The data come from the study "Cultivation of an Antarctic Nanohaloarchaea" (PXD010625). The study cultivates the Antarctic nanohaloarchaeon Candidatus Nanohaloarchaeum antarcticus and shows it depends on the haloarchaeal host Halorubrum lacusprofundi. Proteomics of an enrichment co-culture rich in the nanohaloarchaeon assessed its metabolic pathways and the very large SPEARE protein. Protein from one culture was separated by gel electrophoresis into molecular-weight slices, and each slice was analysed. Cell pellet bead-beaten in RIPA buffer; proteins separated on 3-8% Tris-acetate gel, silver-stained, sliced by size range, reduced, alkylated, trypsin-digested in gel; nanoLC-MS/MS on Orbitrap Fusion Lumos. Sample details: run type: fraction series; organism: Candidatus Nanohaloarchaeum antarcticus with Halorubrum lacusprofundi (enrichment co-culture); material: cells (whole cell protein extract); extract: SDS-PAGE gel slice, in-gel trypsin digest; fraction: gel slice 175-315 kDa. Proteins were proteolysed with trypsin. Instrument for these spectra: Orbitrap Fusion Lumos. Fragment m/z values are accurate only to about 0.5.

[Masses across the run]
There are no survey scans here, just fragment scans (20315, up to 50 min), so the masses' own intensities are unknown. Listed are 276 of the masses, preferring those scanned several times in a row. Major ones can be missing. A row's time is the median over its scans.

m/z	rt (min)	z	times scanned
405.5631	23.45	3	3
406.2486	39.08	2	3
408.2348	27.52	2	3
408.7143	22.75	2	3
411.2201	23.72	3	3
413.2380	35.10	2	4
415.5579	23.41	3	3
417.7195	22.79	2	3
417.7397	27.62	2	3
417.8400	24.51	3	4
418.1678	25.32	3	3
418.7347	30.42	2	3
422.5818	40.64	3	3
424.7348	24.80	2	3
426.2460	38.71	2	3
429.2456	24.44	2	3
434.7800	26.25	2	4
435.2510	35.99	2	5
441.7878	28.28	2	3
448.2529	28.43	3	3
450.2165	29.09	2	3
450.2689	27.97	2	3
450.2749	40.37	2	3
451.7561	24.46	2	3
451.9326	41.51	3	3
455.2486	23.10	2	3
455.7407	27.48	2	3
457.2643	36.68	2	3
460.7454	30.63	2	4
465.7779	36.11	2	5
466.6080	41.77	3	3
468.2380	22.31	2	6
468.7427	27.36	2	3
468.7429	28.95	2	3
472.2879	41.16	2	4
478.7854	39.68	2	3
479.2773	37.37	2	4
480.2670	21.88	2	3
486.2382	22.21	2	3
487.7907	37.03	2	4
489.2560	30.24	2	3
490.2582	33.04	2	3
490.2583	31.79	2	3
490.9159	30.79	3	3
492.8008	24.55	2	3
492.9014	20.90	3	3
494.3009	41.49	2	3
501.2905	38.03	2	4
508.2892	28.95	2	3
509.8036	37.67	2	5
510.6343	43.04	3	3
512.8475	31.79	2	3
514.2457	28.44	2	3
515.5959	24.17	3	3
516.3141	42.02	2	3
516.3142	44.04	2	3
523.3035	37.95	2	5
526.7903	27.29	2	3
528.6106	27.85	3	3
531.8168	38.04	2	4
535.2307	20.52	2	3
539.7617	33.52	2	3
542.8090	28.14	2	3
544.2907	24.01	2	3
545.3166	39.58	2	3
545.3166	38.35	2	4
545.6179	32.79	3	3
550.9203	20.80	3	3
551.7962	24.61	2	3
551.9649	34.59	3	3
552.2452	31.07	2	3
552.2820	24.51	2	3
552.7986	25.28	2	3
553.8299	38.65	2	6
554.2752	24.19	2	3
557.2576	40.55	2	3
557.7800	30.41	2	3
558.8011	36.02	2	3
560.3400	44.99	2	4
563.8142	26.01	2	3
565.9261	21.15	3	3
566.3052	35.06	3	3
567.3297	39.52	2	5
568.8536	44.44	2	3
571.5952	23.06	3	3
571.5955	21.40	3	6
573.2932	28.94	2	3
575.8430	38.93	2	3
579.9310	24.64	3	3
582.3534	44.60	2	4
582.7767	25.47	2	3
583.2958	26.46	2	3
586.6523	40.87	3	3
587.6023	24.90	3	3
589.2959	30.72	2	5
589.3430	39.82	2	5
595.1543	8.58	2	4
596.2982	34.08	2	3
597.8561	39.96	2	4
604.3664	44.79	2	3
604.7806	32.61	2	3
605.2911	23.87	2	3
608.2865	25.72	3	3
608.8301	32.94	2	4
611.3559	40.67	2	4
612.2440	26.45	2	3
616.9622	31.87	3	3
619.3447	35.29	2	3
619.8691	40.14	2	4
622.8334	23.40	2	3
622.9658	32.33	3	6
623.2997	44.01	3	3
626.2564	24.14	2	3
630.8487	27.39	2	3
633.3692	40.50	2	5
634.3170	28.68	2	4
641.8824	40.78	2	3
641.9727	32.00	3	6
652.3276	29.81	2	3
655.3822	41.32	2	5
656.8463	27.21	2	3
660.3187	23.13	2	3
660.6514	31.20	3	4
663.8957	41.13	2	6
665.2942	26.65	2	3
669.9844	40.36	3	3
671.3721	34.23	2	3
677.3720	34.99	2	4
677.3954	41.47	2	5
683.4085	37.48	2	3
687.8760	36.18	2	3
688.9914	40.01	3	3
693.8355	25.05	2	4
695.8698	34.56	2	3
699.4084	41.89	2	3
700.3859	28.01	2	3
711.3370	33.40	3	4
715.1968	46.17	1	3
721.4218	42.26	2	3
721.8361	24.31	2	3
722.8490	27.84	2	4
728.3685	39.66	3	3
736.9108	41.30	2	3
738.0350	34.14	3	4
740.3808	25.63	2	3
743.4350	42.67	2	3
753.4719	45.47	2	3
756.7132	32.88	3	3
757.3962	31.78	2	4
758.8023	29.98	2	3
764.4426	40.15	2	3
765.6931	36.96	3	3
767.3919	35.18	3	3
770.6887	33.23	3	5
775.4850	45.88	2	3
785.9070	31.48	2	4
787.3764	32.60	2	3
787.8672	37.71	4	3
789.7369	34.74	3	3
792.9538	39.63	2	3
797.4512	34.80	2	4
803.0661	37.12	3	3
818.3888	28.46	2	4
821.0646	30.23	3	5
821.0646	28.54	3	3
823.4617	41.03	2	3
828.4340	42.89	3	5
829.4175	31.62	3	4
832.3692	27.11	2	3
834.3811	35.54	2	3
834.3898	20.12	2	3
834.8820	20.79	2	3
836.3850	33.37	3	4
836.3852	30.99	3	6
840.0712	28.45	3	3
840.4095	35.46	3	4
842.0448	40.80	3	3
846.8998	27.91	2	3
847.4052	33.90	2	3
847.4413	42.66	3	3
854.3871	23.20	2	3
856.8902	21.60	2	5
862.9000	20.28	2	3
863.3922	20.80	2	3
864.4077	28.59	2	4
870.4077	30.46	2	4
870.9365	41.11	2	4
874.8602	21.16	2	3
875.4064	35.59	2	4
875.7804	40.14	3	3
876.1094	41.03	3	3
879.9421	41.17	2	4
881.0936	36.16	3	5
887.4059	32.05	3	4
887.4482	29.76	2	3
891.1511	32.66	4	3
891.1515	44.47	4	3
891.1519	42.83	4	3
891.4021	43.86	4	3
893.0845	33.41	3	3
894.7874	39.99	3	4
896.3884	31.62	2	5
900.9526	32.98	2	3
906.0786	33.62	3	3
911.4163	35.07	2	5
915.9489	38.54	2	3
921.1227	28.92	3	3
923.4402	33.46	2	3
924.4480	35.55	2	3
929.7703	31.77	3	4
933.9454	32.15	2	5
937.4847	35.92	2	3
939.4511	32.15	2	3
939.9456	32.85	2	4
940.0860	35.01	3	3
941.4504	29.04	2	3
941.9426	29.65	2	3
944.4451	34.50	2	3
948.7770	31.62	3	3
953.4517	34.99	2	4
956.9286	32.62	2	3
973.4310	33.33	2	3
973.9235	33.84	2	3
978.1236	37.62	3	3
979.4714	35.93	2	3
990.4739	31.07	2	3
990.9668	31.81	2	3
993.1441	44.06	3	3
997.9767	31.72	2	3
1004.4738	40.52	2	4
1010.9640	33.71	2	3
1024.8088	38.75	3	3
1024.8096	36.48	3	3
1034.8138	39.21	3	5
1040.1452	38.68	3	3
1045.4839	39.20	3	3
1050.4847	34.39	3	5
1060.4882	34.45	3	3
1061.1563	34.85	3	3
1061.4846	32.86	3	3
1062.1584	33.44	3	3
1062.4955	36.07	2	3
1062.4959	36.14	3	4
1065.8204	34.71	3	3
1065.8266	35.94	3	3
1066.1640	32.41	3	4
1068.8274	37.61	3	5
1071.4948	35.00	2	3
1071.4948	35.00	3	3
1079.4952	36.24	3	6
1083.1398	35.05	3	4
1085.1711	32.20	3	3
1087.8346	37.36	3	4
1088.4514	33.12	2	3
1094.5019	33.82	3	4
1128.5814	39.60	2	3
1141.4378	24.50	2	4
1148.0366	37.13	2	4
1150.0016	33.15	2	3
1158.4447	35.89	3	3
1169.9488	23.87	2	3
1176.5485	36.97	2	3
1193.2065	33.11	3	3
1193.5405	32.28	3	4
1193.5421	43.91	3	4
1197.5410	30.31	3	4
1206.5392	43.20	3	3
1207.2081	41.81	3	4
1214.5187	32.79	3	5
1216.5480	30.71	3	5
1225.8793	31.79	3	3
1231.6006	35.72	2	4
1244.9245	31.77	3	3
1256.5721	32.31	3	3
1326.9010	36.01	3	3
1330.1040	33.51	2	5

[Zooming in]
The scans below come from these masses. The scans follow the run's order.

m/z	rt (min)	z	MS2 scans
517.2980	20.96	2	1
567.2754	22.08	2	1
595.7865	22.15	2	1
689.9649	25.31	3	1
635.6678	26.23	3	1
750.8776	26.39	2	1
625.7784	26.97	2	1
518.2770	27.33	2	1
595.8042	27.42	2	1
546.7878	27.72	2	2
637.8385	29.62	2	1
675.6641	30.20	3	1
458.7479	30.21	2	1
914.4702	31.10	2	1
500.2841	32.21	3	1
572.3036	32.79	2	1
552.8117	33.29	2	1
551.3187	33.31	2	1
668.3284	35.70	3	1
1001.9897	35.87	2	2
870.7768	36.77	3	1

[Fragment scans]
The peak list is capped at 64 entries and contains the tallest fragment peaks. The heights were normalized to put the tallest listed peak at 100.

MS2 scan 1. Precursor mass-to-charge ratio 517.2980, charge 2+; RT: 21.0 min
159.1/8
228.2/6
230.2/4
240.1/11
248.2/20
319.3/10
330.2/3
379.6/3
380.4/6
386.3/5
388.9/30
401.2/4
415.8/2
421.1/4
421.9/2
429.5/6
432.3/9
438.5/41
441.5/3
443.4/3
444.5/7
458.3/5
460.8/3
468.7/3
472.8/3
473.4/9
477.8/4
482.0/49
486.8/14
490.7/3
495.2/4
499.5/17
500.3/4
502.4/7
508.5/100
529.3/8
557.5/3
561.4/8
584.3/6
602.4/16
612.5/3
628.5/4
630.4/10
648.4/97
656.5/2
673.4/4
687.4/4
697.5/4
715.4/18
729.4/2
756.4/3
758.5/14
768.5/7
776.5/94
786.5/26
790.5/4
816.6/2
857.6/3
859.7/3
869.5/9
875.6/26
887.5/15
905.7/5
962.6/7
What each peak is: y2 +TK = 248.2, y3 +A = 319.3, y4 +I = 432.3, y5 +E = 561.4, y6 +S = 648.4, y7 +K = 776.5, y7++ = 388.9, y8 +V = 875.6, y8++ = 438.5, y9 +S = 962.6, y9++ = 482.0, b2 +AS = 159.1, b4 +VK = 386.3, b5 +S = 473.4, b6 +E = 602.4, b7 +I = 715.4, b8 +A = 786.5, b9 +T = 887.5, y6-H2O = 630.4, y8-H2O = 857.6, b3-H2O = 240.1, b6-H2O = 584.3, b7-H2O = 697.5, b8-H2O = 768.5, b9-H2O = 869.5, a7 = 687.4, y7-H2O or a8 = 758.5, precursor-H2O++ = 508.5
Candidates:
#1 ASVKSEIATK - 99%

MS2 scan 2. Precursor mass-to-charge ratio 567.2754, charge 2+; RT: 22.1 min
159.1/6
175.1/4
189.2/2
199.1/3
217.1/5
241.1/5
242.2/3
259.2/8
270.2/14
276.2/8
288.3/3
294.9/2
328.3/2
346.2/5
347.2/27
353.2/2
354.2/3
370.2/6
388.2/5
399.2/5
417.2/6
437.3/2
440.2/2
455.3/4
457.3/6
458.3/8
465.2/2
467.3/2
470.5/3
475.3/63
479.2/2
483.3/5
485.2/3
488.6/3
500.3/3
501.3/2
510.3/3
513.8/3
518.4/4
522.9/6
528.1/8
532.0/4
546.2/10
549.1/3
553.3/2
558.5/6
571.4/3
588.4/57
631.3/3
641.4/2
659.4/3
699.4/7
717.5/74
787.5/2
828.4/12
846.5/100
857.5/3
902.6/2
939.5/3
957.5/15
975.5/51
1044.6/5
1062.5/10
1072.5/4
What each peak is: y1 +R = 175.1, y2 +T = 276.2, y3 +A = 347.2, y4 +Q = 475.3, y5 +I = 588.4, y6 +E = 717.5, y7 +E = 846.5, y8 +E = 975.5, y9 +S = 1062.5, b2 +AS = 159.1, b3 +E = 288.3, b4 +E = 417.2, b5 +E = 546.2, b6 +I = 659.4, b7 +Q = 787.5, y2-NH3 = 259.2, y4-H2O = 457.3, y4-NH3 = 458.3, y5-NH3 = 571.4, y6-H2O = 699.4, y7-H2O = 828.4, y8-H2O = 957.5, y9-H2O = 1044.6, b3-H2O = 270.2, b4-H2O = 399.2, b5-H2O = 528.1, b6-H2O = 641.4, a6 = 631.3
Candidates:
#1 ASEEEIQATR - 99%

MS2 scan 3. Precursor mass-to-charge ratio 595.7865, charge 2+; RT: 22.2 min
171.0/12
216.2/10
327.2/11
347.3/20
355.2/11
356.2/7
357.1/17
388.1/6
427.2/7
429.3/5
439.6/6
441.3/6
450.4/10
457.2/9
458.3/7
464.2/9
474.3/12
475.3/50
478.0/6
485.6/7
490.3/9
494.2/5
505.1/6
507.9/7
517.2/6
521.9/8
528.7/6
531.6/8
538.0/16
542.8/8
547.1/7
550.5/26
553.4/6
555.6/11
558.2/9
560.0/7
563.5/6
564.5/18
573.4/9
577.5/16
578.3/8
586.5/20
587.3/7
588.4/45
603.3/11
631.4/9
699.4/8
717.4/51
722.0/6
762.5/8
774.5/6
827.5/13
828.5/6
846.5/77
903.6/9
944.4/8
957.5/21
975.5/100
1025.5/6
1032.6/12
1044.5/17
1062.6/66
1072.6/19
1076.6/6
What each peak is: y3 +ATR = 347.3, y4 +Q = 475.3, y5 +I = 588.4, y6 +E = 717.4, y7 +E = 846.5, y8 +E = 975.5, y9 +S = 1062.6, b2 +[Carbamidomethyl]-AS = 216.2, b4 +EE = 474.3, b5 +E = 603.3, y6-H2O = 699.4, y8-H2O = 957.5, y9-H2O = 1044.5, b3-H2O = 327.2
Candidates:
#1 [Carbamidomethyl]-ASEEEIQATR - 50%
#2 ASE[Carbamidomethyl]EEIQATR - 20%

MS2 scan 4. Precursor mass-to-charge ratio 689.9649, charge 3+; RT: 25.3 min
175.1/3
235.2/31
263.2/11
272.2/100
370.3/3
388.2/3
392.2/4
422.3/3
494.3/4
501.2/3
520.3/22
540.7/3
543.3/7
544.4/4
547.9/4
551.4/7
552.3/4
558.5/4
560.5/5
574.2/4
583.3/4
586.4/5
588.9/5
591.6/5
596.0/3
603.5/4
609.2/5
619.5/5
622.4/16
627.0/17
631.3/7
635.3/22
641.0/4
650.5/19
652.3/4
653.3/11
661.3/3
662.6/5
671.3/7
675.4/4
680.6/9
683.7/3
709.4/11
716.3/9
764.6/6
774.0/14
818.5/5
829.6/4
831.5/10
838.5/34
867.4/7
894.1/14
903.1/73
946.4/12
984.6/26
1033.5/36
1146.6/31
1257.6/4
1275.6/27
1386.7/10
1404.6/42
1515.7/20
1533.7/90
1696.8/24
What each peak is: y1 +R = 175.1, y2 +P = 272.2, y8++ = 494.3, y10++ +DD = 609.2, y12++ +LS = 709.4, y13++ +E = 774.0, y14++ +E = 838.5, y15++ +E = 903.1, y16++ +Y = 984.6, b2 +VY = 263.2, b3 +E = 392.2, b5 +EE = 650.5, b9++ = 540.7, b11++ +EA = 641.0, y3-NH3 = 370.3, y14-H2O++ = 829.6, y15-H2O++ = 894.1, a2 = 235.2, a5 = 622.4, precursor-H2O+++ = 683.7
Candidates:
#1 VYEEELSDDEAEDRDPR as its M+1 isotope - 99%

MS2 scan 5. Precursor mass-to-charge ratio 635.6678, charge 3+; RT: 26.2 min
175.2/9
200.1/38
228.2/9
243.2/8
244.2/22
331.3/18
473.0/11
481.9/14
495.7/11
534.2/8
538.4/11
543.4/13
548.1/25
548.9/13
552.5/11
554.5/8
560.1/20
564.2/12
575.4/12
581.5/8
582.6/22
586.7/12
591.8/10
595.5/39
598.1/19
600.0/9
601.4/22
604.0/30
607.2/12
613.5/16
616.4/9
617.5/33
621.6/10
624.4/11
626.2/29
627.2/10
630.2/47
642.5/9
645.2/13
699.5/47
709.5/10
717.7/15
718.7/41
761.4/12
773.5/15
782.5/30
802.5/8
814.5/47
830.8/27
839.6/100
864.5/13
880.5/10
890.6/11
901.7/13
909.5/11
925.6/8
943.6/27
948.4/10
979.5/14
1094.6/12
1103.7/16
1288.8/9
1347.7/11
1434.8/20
What each peak is: y2 +PK = 244.2, y3 +S = 331.3, y5 +LV = 543.4, y6 +V = 642.5, y7 +G = 699.5, y8 +N[Deamidated] = 814.5, y9 +E = 943.6, y10 +C[Carbamidomethyl] = 1103.7, y10++ = 552.5, y11++ +K = 616.4, y12 +G = 1288.8, y12++ = 645.2, y13++ +F = 718.7, y14++ +K = 782.5, y15++ +N = 839.6, y15+++ = 560.1, b2 +NI = 228.2, b5 +NKF = 617.5, b7 +GK = 802.5, b8++ +C[Carbamidomethyl] = 481.9, b10++ +EN[Deamidated] = 604.0, y9-H2O = 925.6, y13-H2O++ = 709.5, y14-H2O++ = 773.5, a2 = 200.1
Candidates:
#1 NINKFGKC[Carbamidomethyl]EN[Deamidated]GVLVSPK - 99%

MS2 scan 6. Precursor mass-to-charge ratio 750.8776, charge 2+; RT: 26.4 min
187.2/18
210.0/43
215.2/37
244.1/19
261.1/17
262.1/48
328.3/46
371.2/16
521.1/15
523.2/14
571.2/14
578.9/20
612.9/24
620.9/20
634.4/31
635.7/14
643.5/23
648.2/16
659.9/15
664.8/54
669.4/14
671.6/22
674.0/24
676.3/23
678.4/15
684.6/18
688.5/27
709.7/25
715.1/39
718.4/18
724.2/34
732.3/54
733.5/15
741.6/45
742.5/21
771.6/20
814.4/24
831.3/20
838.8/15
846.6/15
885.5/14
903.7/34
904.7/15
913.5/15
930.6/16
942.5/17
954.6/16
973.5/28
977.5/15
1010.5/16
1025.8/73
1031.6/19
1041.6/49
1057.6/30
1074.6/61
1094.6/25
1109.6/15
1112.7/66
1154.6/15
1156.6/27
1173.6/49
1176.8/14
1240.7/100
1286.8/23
What each peak is: y2 +QN = 261.1, y7 = 831.3, y9 +AA = 973.5, y10 +T = 1074.6, y11 +V = 1173.6, y12 +I = 1286.8, b2 +TL = 215.2, b3 +I = 328.3, b9 = 954.6, b10 +S = 1041.6, b11 +A = 1112.7, b12 +Q = 1240.7, b12++ = 620.9, y2-NH3 = 244.1, y3-H2O = 371.2, y7-NH3 = 814.4, y11-NH3 = 1156.6, b11-H2O = 1094.6, a2 = 187.2, precursor-H2O++ = 741.6
Candidates:
#1 TLIVTAAHM[Oxidation]SAQQN - 98%

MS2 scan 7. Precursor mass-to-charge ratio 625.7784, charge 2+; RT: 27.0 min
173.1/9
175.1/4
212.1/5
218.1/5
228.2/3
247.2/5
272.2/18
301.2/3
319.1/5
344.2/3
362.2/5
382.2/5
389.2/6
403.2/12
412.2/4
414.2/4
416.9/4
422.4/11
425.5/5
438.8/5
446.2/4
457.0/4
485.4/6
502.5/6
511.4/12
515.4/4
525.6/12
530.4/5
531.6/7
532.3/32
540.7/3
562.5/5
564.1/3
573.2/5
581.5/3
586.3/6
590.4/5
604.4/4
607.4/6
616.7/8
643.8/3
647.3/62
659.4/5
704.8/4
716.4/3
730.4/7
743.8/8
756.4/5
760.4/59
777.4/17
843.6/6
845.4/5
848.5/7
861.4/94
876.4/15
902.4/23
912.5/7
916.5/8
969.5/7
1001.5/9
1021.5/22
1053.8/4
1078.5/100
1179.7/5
What each peak is: y1 +R = 175.1, y2 +P = 272.2, y3 +M = 403.2, y4 +E = 532.3, y5 +D = 647.3, y6 +L = 760.4, y7 +T = 861.4, y8 +C[Carbamidomethyl] = 1021.5, y8++ = 511.4, y9 +G = 1078.5, y10 +T = 1179.7, y10++ = 590.4, b2 +AT = 173.1, b6 = 604.4, b8 +DE = 848.5, y4-NH3 = 515.4, y7-H2O++ = 422.4, b3-H2O = 212.1, b6-H2O = 586.3, a4 = 362.2, precursor-H2O++ = 616.7
Candidates:
#1 ATGC[Carbamidomethyl]TLDEMPR - 99%

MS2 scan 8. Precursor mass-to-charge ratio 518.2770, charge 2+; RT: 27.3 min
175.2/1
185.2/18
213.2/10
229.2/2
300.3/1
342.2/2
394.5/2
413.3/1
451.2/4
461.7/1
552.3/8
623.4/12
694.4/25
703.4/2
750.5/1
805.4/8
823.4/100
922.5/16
What each peak is: y1 +R = 175.2, y3 +FE = 451.2, y4 +T = 552.3, y5 +A = 623.4, y6 +A = 694.4, y7 +E = 823.4, y8 +V = 922.5, b2 +IV = 213.2, b3 +E = 342.2, b4 +A = 413.3, y7-H2O = 805.4, a2 = 185.2
Candidates:
#1 IVEAATFER - 99%

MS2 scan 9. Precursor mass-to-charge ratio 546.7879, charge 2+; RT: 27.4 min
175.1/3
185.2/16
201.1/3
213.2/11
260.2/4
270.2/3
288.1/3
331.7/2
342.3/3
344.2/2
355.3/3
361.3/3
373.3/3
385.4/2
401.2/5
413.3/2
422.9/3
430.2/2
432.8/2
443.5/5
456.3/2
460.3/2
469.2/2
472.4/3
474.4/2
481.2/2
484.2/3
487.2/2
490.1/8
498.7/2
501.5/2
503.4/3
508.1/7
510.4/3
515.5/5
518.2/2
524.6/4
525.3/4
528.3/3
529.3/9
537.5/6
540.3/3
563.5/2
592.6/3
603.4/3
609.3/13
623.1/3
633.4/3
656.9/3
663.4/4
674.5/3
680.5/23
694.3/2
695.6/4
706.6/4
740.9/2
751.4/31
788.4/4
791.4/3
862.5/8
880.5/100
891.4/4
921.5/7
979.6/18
Compared with scan 8, this peptide measures about 57.02 Da heavier. Recurring here: that scan's b2, b3, b4 and y1. Moved by the same mass: that scan's y4 to 609.3, y5 to 680.5, y6 to 751.4, y7 to 880.5, y8 to 979.6.
What each peak is: y1 +R = 175.1, y2 +E[Carbamidomethyl] = 361.3, y4 +TF = 609.3, y5 +A = 680.5, y6 +A = 751.4, y7 +E = 880.5, y8 +V = 979.6, b2 +IV = 213.2, b3 +E = 342.3, b4 +A = 413.3, b5 +A = 484.2, y2-NH3 = 344.2, y5-NH3 = 663.4, y7-H2O = 862.5, a2 = 185.2, a5 = 456.3
Candidates:
#1 IVEAATFE[Carbamidomethyl]R - 90%

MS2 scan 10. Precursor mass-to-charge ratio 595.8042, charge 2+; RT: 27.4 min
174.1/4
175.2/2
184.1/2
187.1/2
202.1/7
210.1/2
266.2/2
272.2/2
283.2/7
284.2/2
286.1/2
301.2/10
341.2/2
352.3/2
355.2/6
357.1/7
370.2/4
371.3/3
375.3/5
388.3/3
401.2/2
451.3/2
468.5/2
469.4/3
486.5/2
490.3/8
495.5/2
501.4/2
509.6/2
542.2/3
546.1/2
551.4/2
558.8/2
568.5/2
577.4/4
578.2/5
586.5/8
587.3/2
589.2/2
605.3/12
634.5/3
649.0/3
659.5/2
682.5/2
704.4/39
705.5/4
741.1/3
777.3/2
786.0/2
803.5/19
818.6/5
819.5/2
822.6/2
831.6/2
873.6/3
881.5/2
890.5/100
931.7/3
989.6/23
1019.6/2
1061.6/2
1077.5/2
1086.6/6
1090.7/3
What each peak is: y1 +R = 175.2, y3 +SI = 375.3, y4 +D = 490.3, y5 +D = 605.3, y6 +V = 704.4, y7 +V = 803.5, y8 +S = 890.5, y9 +V = 989.6, b2 +NS = 202.1, b3 +V = 301.2, b4 +S = 388.3, b6 +VV = 586.5, y8-NH3 = 873.6, b2-H2O = 184.1, b3-H2O = 283.2, b4-H2O = 370.2, b5-H2O = 469.4, b6-H2O = 568.5, a2 = 174.1, y6 isotope = 705.5
Candidates:
#1 NSVSVVDDSIR - 99%

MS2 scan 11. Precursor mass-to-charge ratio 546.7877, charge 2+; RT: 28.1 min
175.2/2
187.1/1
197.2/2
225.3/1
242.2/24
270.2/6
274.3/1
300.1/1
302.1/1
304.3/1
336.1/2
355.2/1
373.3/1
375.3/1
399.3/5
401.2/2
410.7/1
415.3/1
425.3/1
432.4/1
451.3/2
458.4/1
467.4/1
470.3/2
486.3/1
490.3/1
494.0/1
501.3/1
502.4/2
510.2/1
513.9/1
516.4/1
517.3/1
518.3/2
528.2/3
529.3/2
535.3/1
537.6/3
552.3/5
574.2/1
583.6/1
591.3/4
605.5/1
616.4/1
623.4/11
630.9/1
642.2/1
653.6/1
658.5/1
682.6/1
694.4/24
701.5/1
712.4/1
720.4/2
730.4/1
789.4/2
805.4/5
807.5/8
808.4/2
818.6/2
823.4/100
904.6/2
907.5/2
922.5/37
Against scan 8, this peptide measures about 57.02 Da heavier. Recurring here: that scan's y1, y4, y5, y6, y7 and y8. Shifted by that mass: scan 8's b2 to 270.2, b3 to 399.3, b4 to 470.3.
What each peak is: y1 +R = 175.2, y4 +TFE = 552.3, y5 +A = 623.4, y6 +A = 694.4, y7 +E = 823.4, y8 +V = 922.5, b2 +[Carbamidomethyl]-IV = 270.2, b3 +E = 399.3, b4 +A = 470.3, y7-H2O = 805.4, a2 = 242.2
Candidates:
#1 [Carbamidomethyl]-IVEAATFER - 65%

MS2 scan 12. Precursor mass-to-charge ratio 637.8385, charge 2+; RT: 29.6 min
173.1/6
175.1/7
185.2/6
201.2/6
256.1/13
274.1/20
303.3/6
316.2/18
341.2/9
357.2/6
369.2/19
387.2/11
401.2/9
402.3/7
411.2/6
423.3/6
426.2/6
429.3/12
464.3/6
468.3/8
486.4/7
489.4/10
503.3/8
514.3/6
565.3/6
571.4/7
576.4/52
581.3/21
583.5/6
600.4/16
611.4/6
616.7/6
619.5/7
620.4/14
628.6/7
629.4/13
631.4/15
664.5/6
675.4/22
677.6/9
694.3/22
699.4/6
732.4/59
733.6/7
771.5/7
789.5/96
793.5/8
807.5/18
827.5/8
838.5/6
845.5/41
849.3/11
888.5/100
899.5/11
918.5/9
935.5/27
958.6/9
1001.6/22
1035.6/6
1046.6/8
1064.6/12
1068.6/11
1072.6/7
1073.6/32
What each peak is: y1 +R = 175.1, y3 +AG = 303.3, y4 +V = 402.3, y5 +S = 489.4, y6 +S = 576.4, y7 +V = 675.4, y8 +N = 789.5, y9 +V = 888.5, y10 +I = 1001.6, b2 +DG = 173.1, b3 +T = 274.1, b4 +I = 387.2, b5 +V = 486.4, b6 +N = 600.4, b7 +V = 699.4, y8-H2O = 771.5, y12-H2O++ = 571.4, b3-H2O = 256.1, b4-H2O = 369.2, b5-H2O = 468.3, b6-NH3 = 583.5, a9 = 845.5, a12 = 1072.6
Candidates:
#1 DGTIVNVSSVAGR - 99%

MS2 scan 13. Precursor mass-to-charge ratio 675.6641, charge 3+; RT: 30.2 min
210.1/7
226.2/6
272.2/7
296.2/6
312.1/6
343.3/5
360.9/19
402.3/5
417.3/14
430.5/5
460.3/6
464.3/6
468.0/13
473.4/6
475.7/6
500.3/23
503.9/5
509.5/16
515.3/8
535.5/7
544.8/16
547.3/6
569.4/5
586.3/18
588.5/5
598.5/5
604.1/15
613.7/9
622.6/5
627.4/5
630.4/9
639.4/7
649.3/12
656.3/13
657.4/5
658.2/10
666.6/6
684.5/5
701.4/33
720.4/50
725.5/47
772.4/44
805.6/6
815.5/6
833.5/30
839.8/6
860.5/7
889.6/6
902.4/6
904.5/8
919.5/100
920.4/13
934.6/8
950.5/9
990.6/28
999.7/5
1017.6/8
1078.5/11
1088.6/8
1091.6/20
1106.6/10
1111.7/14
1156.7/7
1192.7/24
What each peak is: y2 +PR = 272.2, y3 +A = 343.3, y5 +EN = 586.3, y6 +D = 701.4, y7 +A = 772.4, y8 +F = 919.5, y8++ = 460.3, y9 +A = 990.6, y10 +T = 1091.6, y11 +T = 1192.7, b3 +ASH = 296.2, b5 +PA = 464.3, b7 +AN = 649.3, b8++ +A = 360.9, b9 +I = 833.5, b9++ = 417.3, b10 +T = 934.6, b10++ = 468.0, b12 +TA = 1106.6, b13++ +F = 627.4, y5-NH3 = 569.4, y8-NH3 = 902.4, b9-H2O = 815.5, b11-H2O = 1017.6, b11-H2O++ = 509.5, b12-H2O = 1088.6, b12-H2O++ = 544.8, b8 or b15++ = 720.4, y8 isotope = 920.4
Candidates:
#1 ASHPAANAITTAFADENAPR - 99%

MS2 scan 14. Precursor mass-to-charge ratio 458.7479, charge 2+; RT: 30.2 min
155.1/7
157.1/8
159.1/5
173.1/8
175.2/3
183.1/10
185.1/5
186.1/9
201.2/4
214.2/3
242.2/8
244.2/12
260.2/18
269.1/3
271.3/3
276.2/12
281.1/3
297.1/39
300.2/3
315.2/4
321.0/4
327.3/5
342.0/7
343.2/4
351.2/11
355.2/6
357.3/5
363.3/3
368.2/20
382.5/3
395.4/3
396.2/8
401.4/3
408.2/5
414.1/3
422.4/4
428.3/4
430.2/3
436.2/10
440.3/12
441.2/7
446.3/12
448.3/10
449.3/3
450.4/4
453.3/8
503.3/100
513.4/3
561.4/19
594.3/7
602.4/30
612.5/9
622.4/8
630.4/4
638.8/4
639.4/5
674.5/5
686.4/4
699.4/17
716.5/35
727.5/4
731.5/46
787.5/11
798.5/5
What each peak is: y2 +LK = 260.2, y3 +W = 446.3, y4 +G = 503.3, y5 +V = 602.4, y6 +N = 716.5, y7 +A = 787.5, b2 +EA = 201.2, b3 +N = 315.2, b4 +V = 414.1, y2-H2O = 242.2, y3-H2O = 428.3, y6-NH3 = 699.4, b2-H2O = 183.1, b3-H2O = 297.1, b4-H2O = 396.2, b5-H2O = 453.3, b6-H2O = 639.4, a2 = 173.1, Imm-W = 159.1
Candidates:
#1 EANVGWLK - 99%

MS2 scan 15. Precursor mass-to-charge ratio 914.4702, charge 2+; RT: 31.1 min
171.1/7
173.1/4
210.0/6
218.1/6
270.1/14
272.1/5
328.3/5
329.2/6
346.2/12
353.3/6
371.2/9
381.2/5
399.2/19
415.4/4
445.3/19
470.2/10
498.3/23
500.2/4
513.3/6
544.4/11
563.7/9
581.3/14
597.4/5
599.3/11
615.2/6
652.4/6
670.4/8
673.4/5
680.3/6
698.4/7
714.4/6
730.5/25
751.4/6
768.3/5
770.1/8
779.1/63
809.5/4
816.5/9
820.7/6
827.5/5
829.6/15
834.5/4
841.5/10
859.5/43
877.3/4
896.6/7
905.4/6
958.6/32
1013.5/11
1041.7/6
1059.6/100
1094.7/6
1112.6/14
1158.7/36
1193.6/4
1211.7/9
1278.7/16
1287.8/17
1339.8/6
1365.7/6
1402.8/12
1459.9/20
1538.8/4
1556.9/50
What each peak is: y2 +AK = 218.1, y3 +Q = 346.2, y4 +V = 445.3, y5 +V = 544.4, y6 +E = 673.4, y7 +G = 730.5, y8 +E = 859.5, y9 +V = 958.6, y10 +T = 1059.6, y11 +V = 1158.7, y12 +E = 1287.8, y13 +D = 1402.8, y14 +G = 1459.9, y15 +P = 1556.9, y15++ = 779.1, y16++ +T = 829.6, b2 +GL = 171.1, b3 +T = 272.1, b7 = 670.4, y3-H2O = 328.3, y3-NH3 = 329.2, y8-H2O = 841.5, y10-H2O = 1041.7, y15-H2O = 1538.8, b7-H2O = 652.4, b8-H2O = 751.4, b14-H2O = 1365.7, a6 = 513.3, precursor-H2O++ = 905.4
Candidates:
#1 GLTPGDEVTVEGEVVQAK - 99%

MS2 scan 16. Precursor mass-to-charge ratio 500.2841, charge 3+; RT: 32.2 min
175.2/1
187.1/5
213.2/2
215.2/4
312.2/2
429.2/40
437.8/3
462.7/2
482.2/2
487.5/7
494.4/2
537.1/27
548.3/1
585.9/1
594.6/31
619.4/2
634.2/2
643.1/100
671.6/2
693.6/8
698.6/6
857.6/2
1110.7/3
What each peak is: y1 +R = 175.2, y4 +PFE = 548.3, y5 +A = 619.4, y7++ +VR = 437.8, y8++ +V = 487.5, y9++ +V = 537.1, y10++ +D = 594.6, y11++ +P = 643.1, y11+++ = 429.2, y12++ +T = 693.6, b2 +LT = 215.2, b3 +P = 312.2, a2 = 187.1
Candidates:
#1 LTPDVVVRAPFER - 99%

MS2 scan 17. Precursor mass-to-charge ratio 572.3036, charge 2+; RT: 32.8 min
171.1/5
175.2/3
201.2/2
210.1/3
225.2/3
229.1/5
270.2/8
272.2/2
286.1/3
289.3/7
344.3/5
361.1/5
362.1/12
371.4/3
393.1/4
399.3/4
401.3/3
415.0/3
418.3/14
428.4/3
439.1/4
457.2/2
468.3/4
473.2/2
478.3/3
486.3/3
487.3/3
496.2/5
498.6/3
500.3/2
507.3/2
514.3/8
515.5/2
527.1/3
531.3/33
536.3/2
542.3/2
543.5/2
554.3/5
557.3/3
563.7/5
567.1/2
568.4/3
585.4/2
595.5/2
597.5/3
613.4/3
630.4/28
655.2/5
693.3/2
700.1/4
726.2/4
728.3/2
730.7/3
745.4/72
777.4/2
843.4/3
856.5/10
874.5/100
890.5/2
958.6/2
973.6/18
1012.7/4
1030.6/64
What each peak is: y1 +R = 175.2, y2 +N = 289.3, y3 +E = 418.3, y4 +L = 531.3, y5 +V = 630.4, y6 +D = 745.4, y7 +E = 874.5, y8 +V = 973.6, y9 +G = 1030.6, b2 +LG = 171.1, b3 +V = 270.2, b4 +E = 399.3, y2-NH3 = 272.2, y3-NH3 = 401.3, y7-H2O = 856.5, y9-H2O = 1012.7, b5-H2O = 496.2, b6-H2O = 595.5, a4 = 371.4, a5 = 486.3, a6 = 585.4
Candidates:
#1 LGVEDVLENR - 99%

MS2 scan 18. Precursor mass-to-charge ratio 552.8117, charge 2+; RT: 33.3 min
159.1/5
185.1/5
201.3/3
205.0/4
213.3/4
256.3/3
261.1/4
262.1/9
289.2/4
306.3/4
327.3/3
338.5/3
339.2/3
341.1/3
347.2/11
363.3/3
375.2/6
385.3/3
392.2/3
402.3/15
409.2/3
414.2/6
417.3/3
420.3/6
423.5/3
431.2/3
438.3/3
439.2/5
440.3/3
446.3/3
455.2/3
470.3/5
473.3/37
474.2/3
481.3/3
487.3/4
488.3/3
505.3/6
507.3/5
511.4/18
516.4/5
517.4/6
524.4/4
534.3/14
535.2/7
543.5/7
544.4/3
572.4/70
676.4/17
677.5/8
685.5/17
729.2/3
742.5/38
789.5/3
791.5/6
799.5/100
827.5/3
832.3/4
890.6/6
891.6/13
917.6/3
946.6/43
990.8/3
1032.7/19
What each peak is: y2 +NR = 289.2, y3 +L = 402.3, y4 +A = 473.3, y5 +V = 572.4, y6 +I = 685.5, y7 +G = 742.5, y8 +G = 799.5, y9 +F = 946.6, b2 +SA = 159.1, b3 +F = 306.3, b4 +G = 363.3, b5 +G = 420.3, y3-NH3 = 385.3, y4 isotope = 474.2
Candidates:
#1 SAFGGIVALNR - 99%

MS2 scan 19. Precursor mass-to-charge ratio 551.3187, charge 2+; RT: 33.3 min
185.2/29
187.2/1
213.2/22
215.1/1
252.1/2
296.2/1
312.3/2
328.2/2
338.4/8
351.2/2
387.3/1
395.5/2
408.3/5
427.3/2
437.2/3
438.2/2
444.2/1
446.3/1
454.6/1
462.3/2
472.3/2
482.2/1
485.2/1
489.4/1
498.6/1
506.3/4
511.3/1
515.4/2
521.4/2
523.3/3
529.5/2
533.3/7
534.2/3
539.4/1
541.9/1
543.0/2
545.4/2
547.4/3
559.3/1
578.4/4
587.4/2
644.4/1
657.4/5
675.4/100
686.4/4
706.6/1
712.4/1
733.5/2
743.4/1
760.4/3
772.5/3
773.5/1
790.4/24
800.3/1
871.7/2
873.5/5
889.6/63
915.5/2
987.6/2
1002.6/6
What each peak is: y3 +FGK = 351.2, y4 +G = 408.3, y5 +L = 521.4, y6 +G = 578.4, y7 +P = 675.4, y7++ = 338.4, y8 +D = 790.4, y9 +V = 889.6, y10 +I = 1002.6, b2 +VI = 213.2, b3 +V = 312.3, b4 +D = 427.3, y7-H2O = 657.4, y8-H2O = 772.5, b5-H2O = 506.3, a2 = 185.2
Candidates:
#1 VIVDPGLGFGK - 99%

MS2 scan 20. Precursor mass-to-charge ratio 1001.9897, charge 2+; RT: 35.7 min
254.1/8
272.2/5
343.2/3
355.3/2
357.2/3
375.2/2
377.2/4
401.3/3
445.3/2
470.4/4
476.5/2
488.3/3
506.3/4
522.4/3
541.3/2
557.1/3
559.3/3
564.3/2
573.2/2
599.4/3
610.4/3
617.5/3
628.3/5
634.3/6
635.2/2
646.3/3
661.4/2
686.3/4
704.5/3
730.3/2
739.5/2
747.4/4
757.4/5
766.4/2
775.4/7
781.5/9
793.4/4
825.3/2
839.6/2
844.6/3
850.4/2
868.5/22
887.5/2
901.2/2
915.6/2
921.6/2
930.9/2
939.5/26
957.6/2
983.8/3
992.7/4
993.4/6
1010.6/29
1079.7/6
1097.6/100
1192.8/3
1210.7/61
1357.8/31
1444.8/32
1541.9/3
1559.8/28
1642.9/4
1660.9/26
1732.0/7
What each peak is: y3 +TTR = 377.2, y4 +E = 506.3, y5 +Q = 634.3, y6 +F = 781.5, y7 +S = 868.5, y8 +A = 939.5, y9 +A = 1010.6, y10 +S = 1097.6, y11 +I = 1210.7, y12 +F = 1357.8, y13 +S = 1444.8, y14 +D = 1559.8, y15 +T = 1660.9, y16 +A = 1732.0, b3 +ASL = 272.2, b4 +A = 343.2, b6 +TD = 559.3, b7 +S = 646.3, b8 +F = 793.4, y4-H2O = 488.3, y7-H2O = 850.4, y8-H2O = 921.6, y10-H2O = 1079.7, y11-H2O = 1192.8, y14-H2O = 1541.9, y15-H2O = 1642.9, b3-H2O = 254.1, b6-H2O = 541.3, b7-H2O = 628.3, b8-H2O = 775.4, y5 isotope = 635.2
Candidates:
#1 ASLATDSFISAASFQETTR - 99%

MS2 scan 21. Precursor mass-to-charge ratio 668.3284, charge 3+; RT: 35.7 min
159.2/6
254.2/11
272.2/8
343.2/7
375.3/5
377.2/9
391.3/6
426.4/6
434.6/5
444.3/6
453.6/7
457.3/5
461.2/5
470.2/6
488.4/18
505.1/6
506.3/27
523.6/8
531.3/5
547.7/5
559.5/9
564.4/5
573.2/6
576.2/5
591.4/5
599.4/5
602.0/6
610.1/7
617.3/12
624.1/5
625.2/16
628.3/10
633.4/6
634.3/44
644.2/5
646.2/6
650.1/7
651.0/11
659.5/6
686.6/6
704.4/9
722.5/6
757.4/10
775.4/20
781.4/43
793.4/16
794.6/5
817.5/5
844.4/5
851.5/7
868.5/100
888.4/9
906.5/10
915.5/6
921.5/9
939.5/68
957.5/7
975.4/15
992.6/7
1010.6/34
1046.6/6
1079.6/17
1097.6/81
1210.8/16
The same neutral mass as scan 20, at another charge and at about the same time. Recurring here: scan 20's y4, y5, y6, y7, y8, y9, y10 and y11.
What each peak is: y3 +TTR = 377.2, y4 +E = 506.3, y5 +Q = 634.3, y6 +F = 781.4, y6++ = 391.3, y7 +S = 868.5, y8 +A = 939.5, y9 +A = 1010.6, y10 +S = 1097.6, y11 +I = 1210.8, b2 +AS = 159.2, b3 +L = 272.2, b4 +A = 343.2, b5 +T = 444.3, b7 +DS = 646.2, b8 +F = 793.4, b9 +I = 906.5, y5-NH3 = 617.3, y7-NH3 = 851.5, y8-H2O = 921.5, y18-H2O++ = 957.5, b3-H2O = 254.2, b5-H2O = 426.4, b7-H2O = 628.3, b8-H2O = 775.4, b9-H2O = 888.4, b10-H2O = 975.4, b11-H2O = 1046.6, a6 = 531.3, b10-H2O++ or y4-H2O = 488.4, b12-H2O++ or b6 = 559.5
Candidates:
#1 ASLATDSFISAASFQETTR - 99%

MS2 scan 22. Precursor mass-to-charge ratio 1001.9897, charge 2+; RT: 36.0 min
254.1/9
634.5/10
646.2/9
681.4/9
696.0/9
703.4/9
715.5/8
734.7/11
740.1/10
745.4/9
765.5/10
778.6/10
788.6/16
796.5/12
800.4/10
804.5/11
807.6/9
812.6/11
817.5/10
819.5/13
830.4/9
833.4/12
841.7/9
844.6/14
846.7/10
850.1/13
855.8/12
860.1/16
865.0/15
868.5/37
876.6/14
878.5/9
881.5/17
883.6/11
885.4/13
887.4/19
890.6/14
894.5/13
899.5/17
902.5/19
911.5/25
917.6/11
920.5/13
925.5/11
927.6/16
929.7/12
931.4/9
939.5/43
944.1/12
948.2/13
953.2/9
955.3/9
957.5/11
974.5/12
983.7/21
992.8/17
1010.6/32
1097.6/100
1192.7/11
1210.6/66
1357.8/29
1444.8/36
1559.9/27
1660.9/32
The same precursor as scan 20 and at about the same time. Recurring here: scan 20's y8, y9, y10, y11, y12, y13, y14 and y15.
What each peak is: y5 = 634.5, y7 +SF = 868.5, y8 +A = 939.5, y9 +A = 1010.6, y10 +S = 1097.6, y11 +I = 1210.6, y12 +F = 1357.8, y13 +S = 1444.8, y14 +D = 1559.9, y15 +T = 1660.9, y11-H2O = 1192.7, a8 = 765.5
Candidates:
#1 ASLATDSFISAASFQETTR - 99%

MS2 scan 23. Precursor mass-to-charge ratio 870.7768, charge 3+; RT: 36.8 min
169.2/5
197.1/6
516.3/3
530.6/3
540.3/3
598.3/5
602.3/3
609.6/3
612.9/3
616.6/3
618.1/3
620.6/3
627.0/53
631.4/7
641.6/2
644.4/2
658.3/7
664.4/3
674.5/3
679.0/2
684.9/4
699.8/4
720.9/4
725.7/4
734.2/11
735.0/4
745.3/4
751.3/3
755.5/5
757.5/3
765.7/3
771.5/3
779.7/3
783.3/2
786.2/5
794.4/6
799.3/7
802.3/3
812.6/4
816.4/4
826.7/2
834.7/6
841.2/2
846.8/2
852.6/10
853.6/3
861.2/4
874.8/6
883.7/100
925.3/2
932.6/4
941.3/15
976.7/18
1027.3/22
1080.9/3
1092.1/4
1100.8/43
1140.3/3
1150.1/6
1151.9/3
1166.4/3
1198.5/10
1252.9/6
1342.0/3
What each peak is: y6 = 658.3, y7 +V = 757.5, y11 = 1252.9, y11++ = 627.0, y16++ = 883.7, y17++ +D = 941.3, y18++ +A = 976.7, y19++ +T = 1027.3, y20++ +F = 1100.8, y21++ +V = 1150.1, y22++ +P = 1198.5, b2-H2O = 197.1, b5-H2O = 540.3, y13++ or y20+++ = 734.2
Candidates:
#1 DVPVFTADPSDVDPLERVNIQGAR - 90%

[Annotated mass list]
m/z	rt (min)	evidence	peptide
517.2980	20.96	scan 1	ASVKSEIATK
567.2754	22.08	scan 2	ASEEEIQATR
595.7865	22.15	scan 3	[Carbamidomethyl]-ASEEEIQATR (only a guess)
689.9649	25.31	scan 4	VYEEELSDDEAEDRDPR as its M+1 isotope
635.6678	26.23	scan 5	NINKFGKC[Carbamidomethyl]EN[Deamidated]GVLVSPK
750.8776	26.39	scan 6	TLIVTAAHM[Oxidation]SAQQN
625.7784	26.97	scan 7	ATGC[Carbamidomethyl]TLDEMPR
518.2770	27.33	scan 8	IVEAATFER
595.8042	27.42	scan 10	NSVSVVDDSIR
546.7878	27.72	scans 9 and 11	IVEAATFE[Carbamidomethyl]R
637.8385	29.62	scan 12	DGTIVNVSSVAGR
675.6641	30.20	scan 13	ASHPAANAITTAFADENAPR
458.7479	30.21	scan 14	EANVGWLK
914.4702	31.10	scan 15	GLTPGDEVTVEGEVVQAK
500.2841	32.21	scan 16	LTPDVVVRAPFER
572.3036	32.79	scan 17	LGVEDVLENR
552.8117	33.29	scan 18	SAFGGIVALNR
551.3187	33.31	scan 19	VIVDPGLGFGK
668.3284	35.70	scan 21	ASLATDSFISAASFQETTR
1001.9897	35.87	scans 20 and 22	ASLATDSFISAASFQETTR
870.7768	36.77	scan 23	DVPVFTADPSDVDPLERVNIQGAR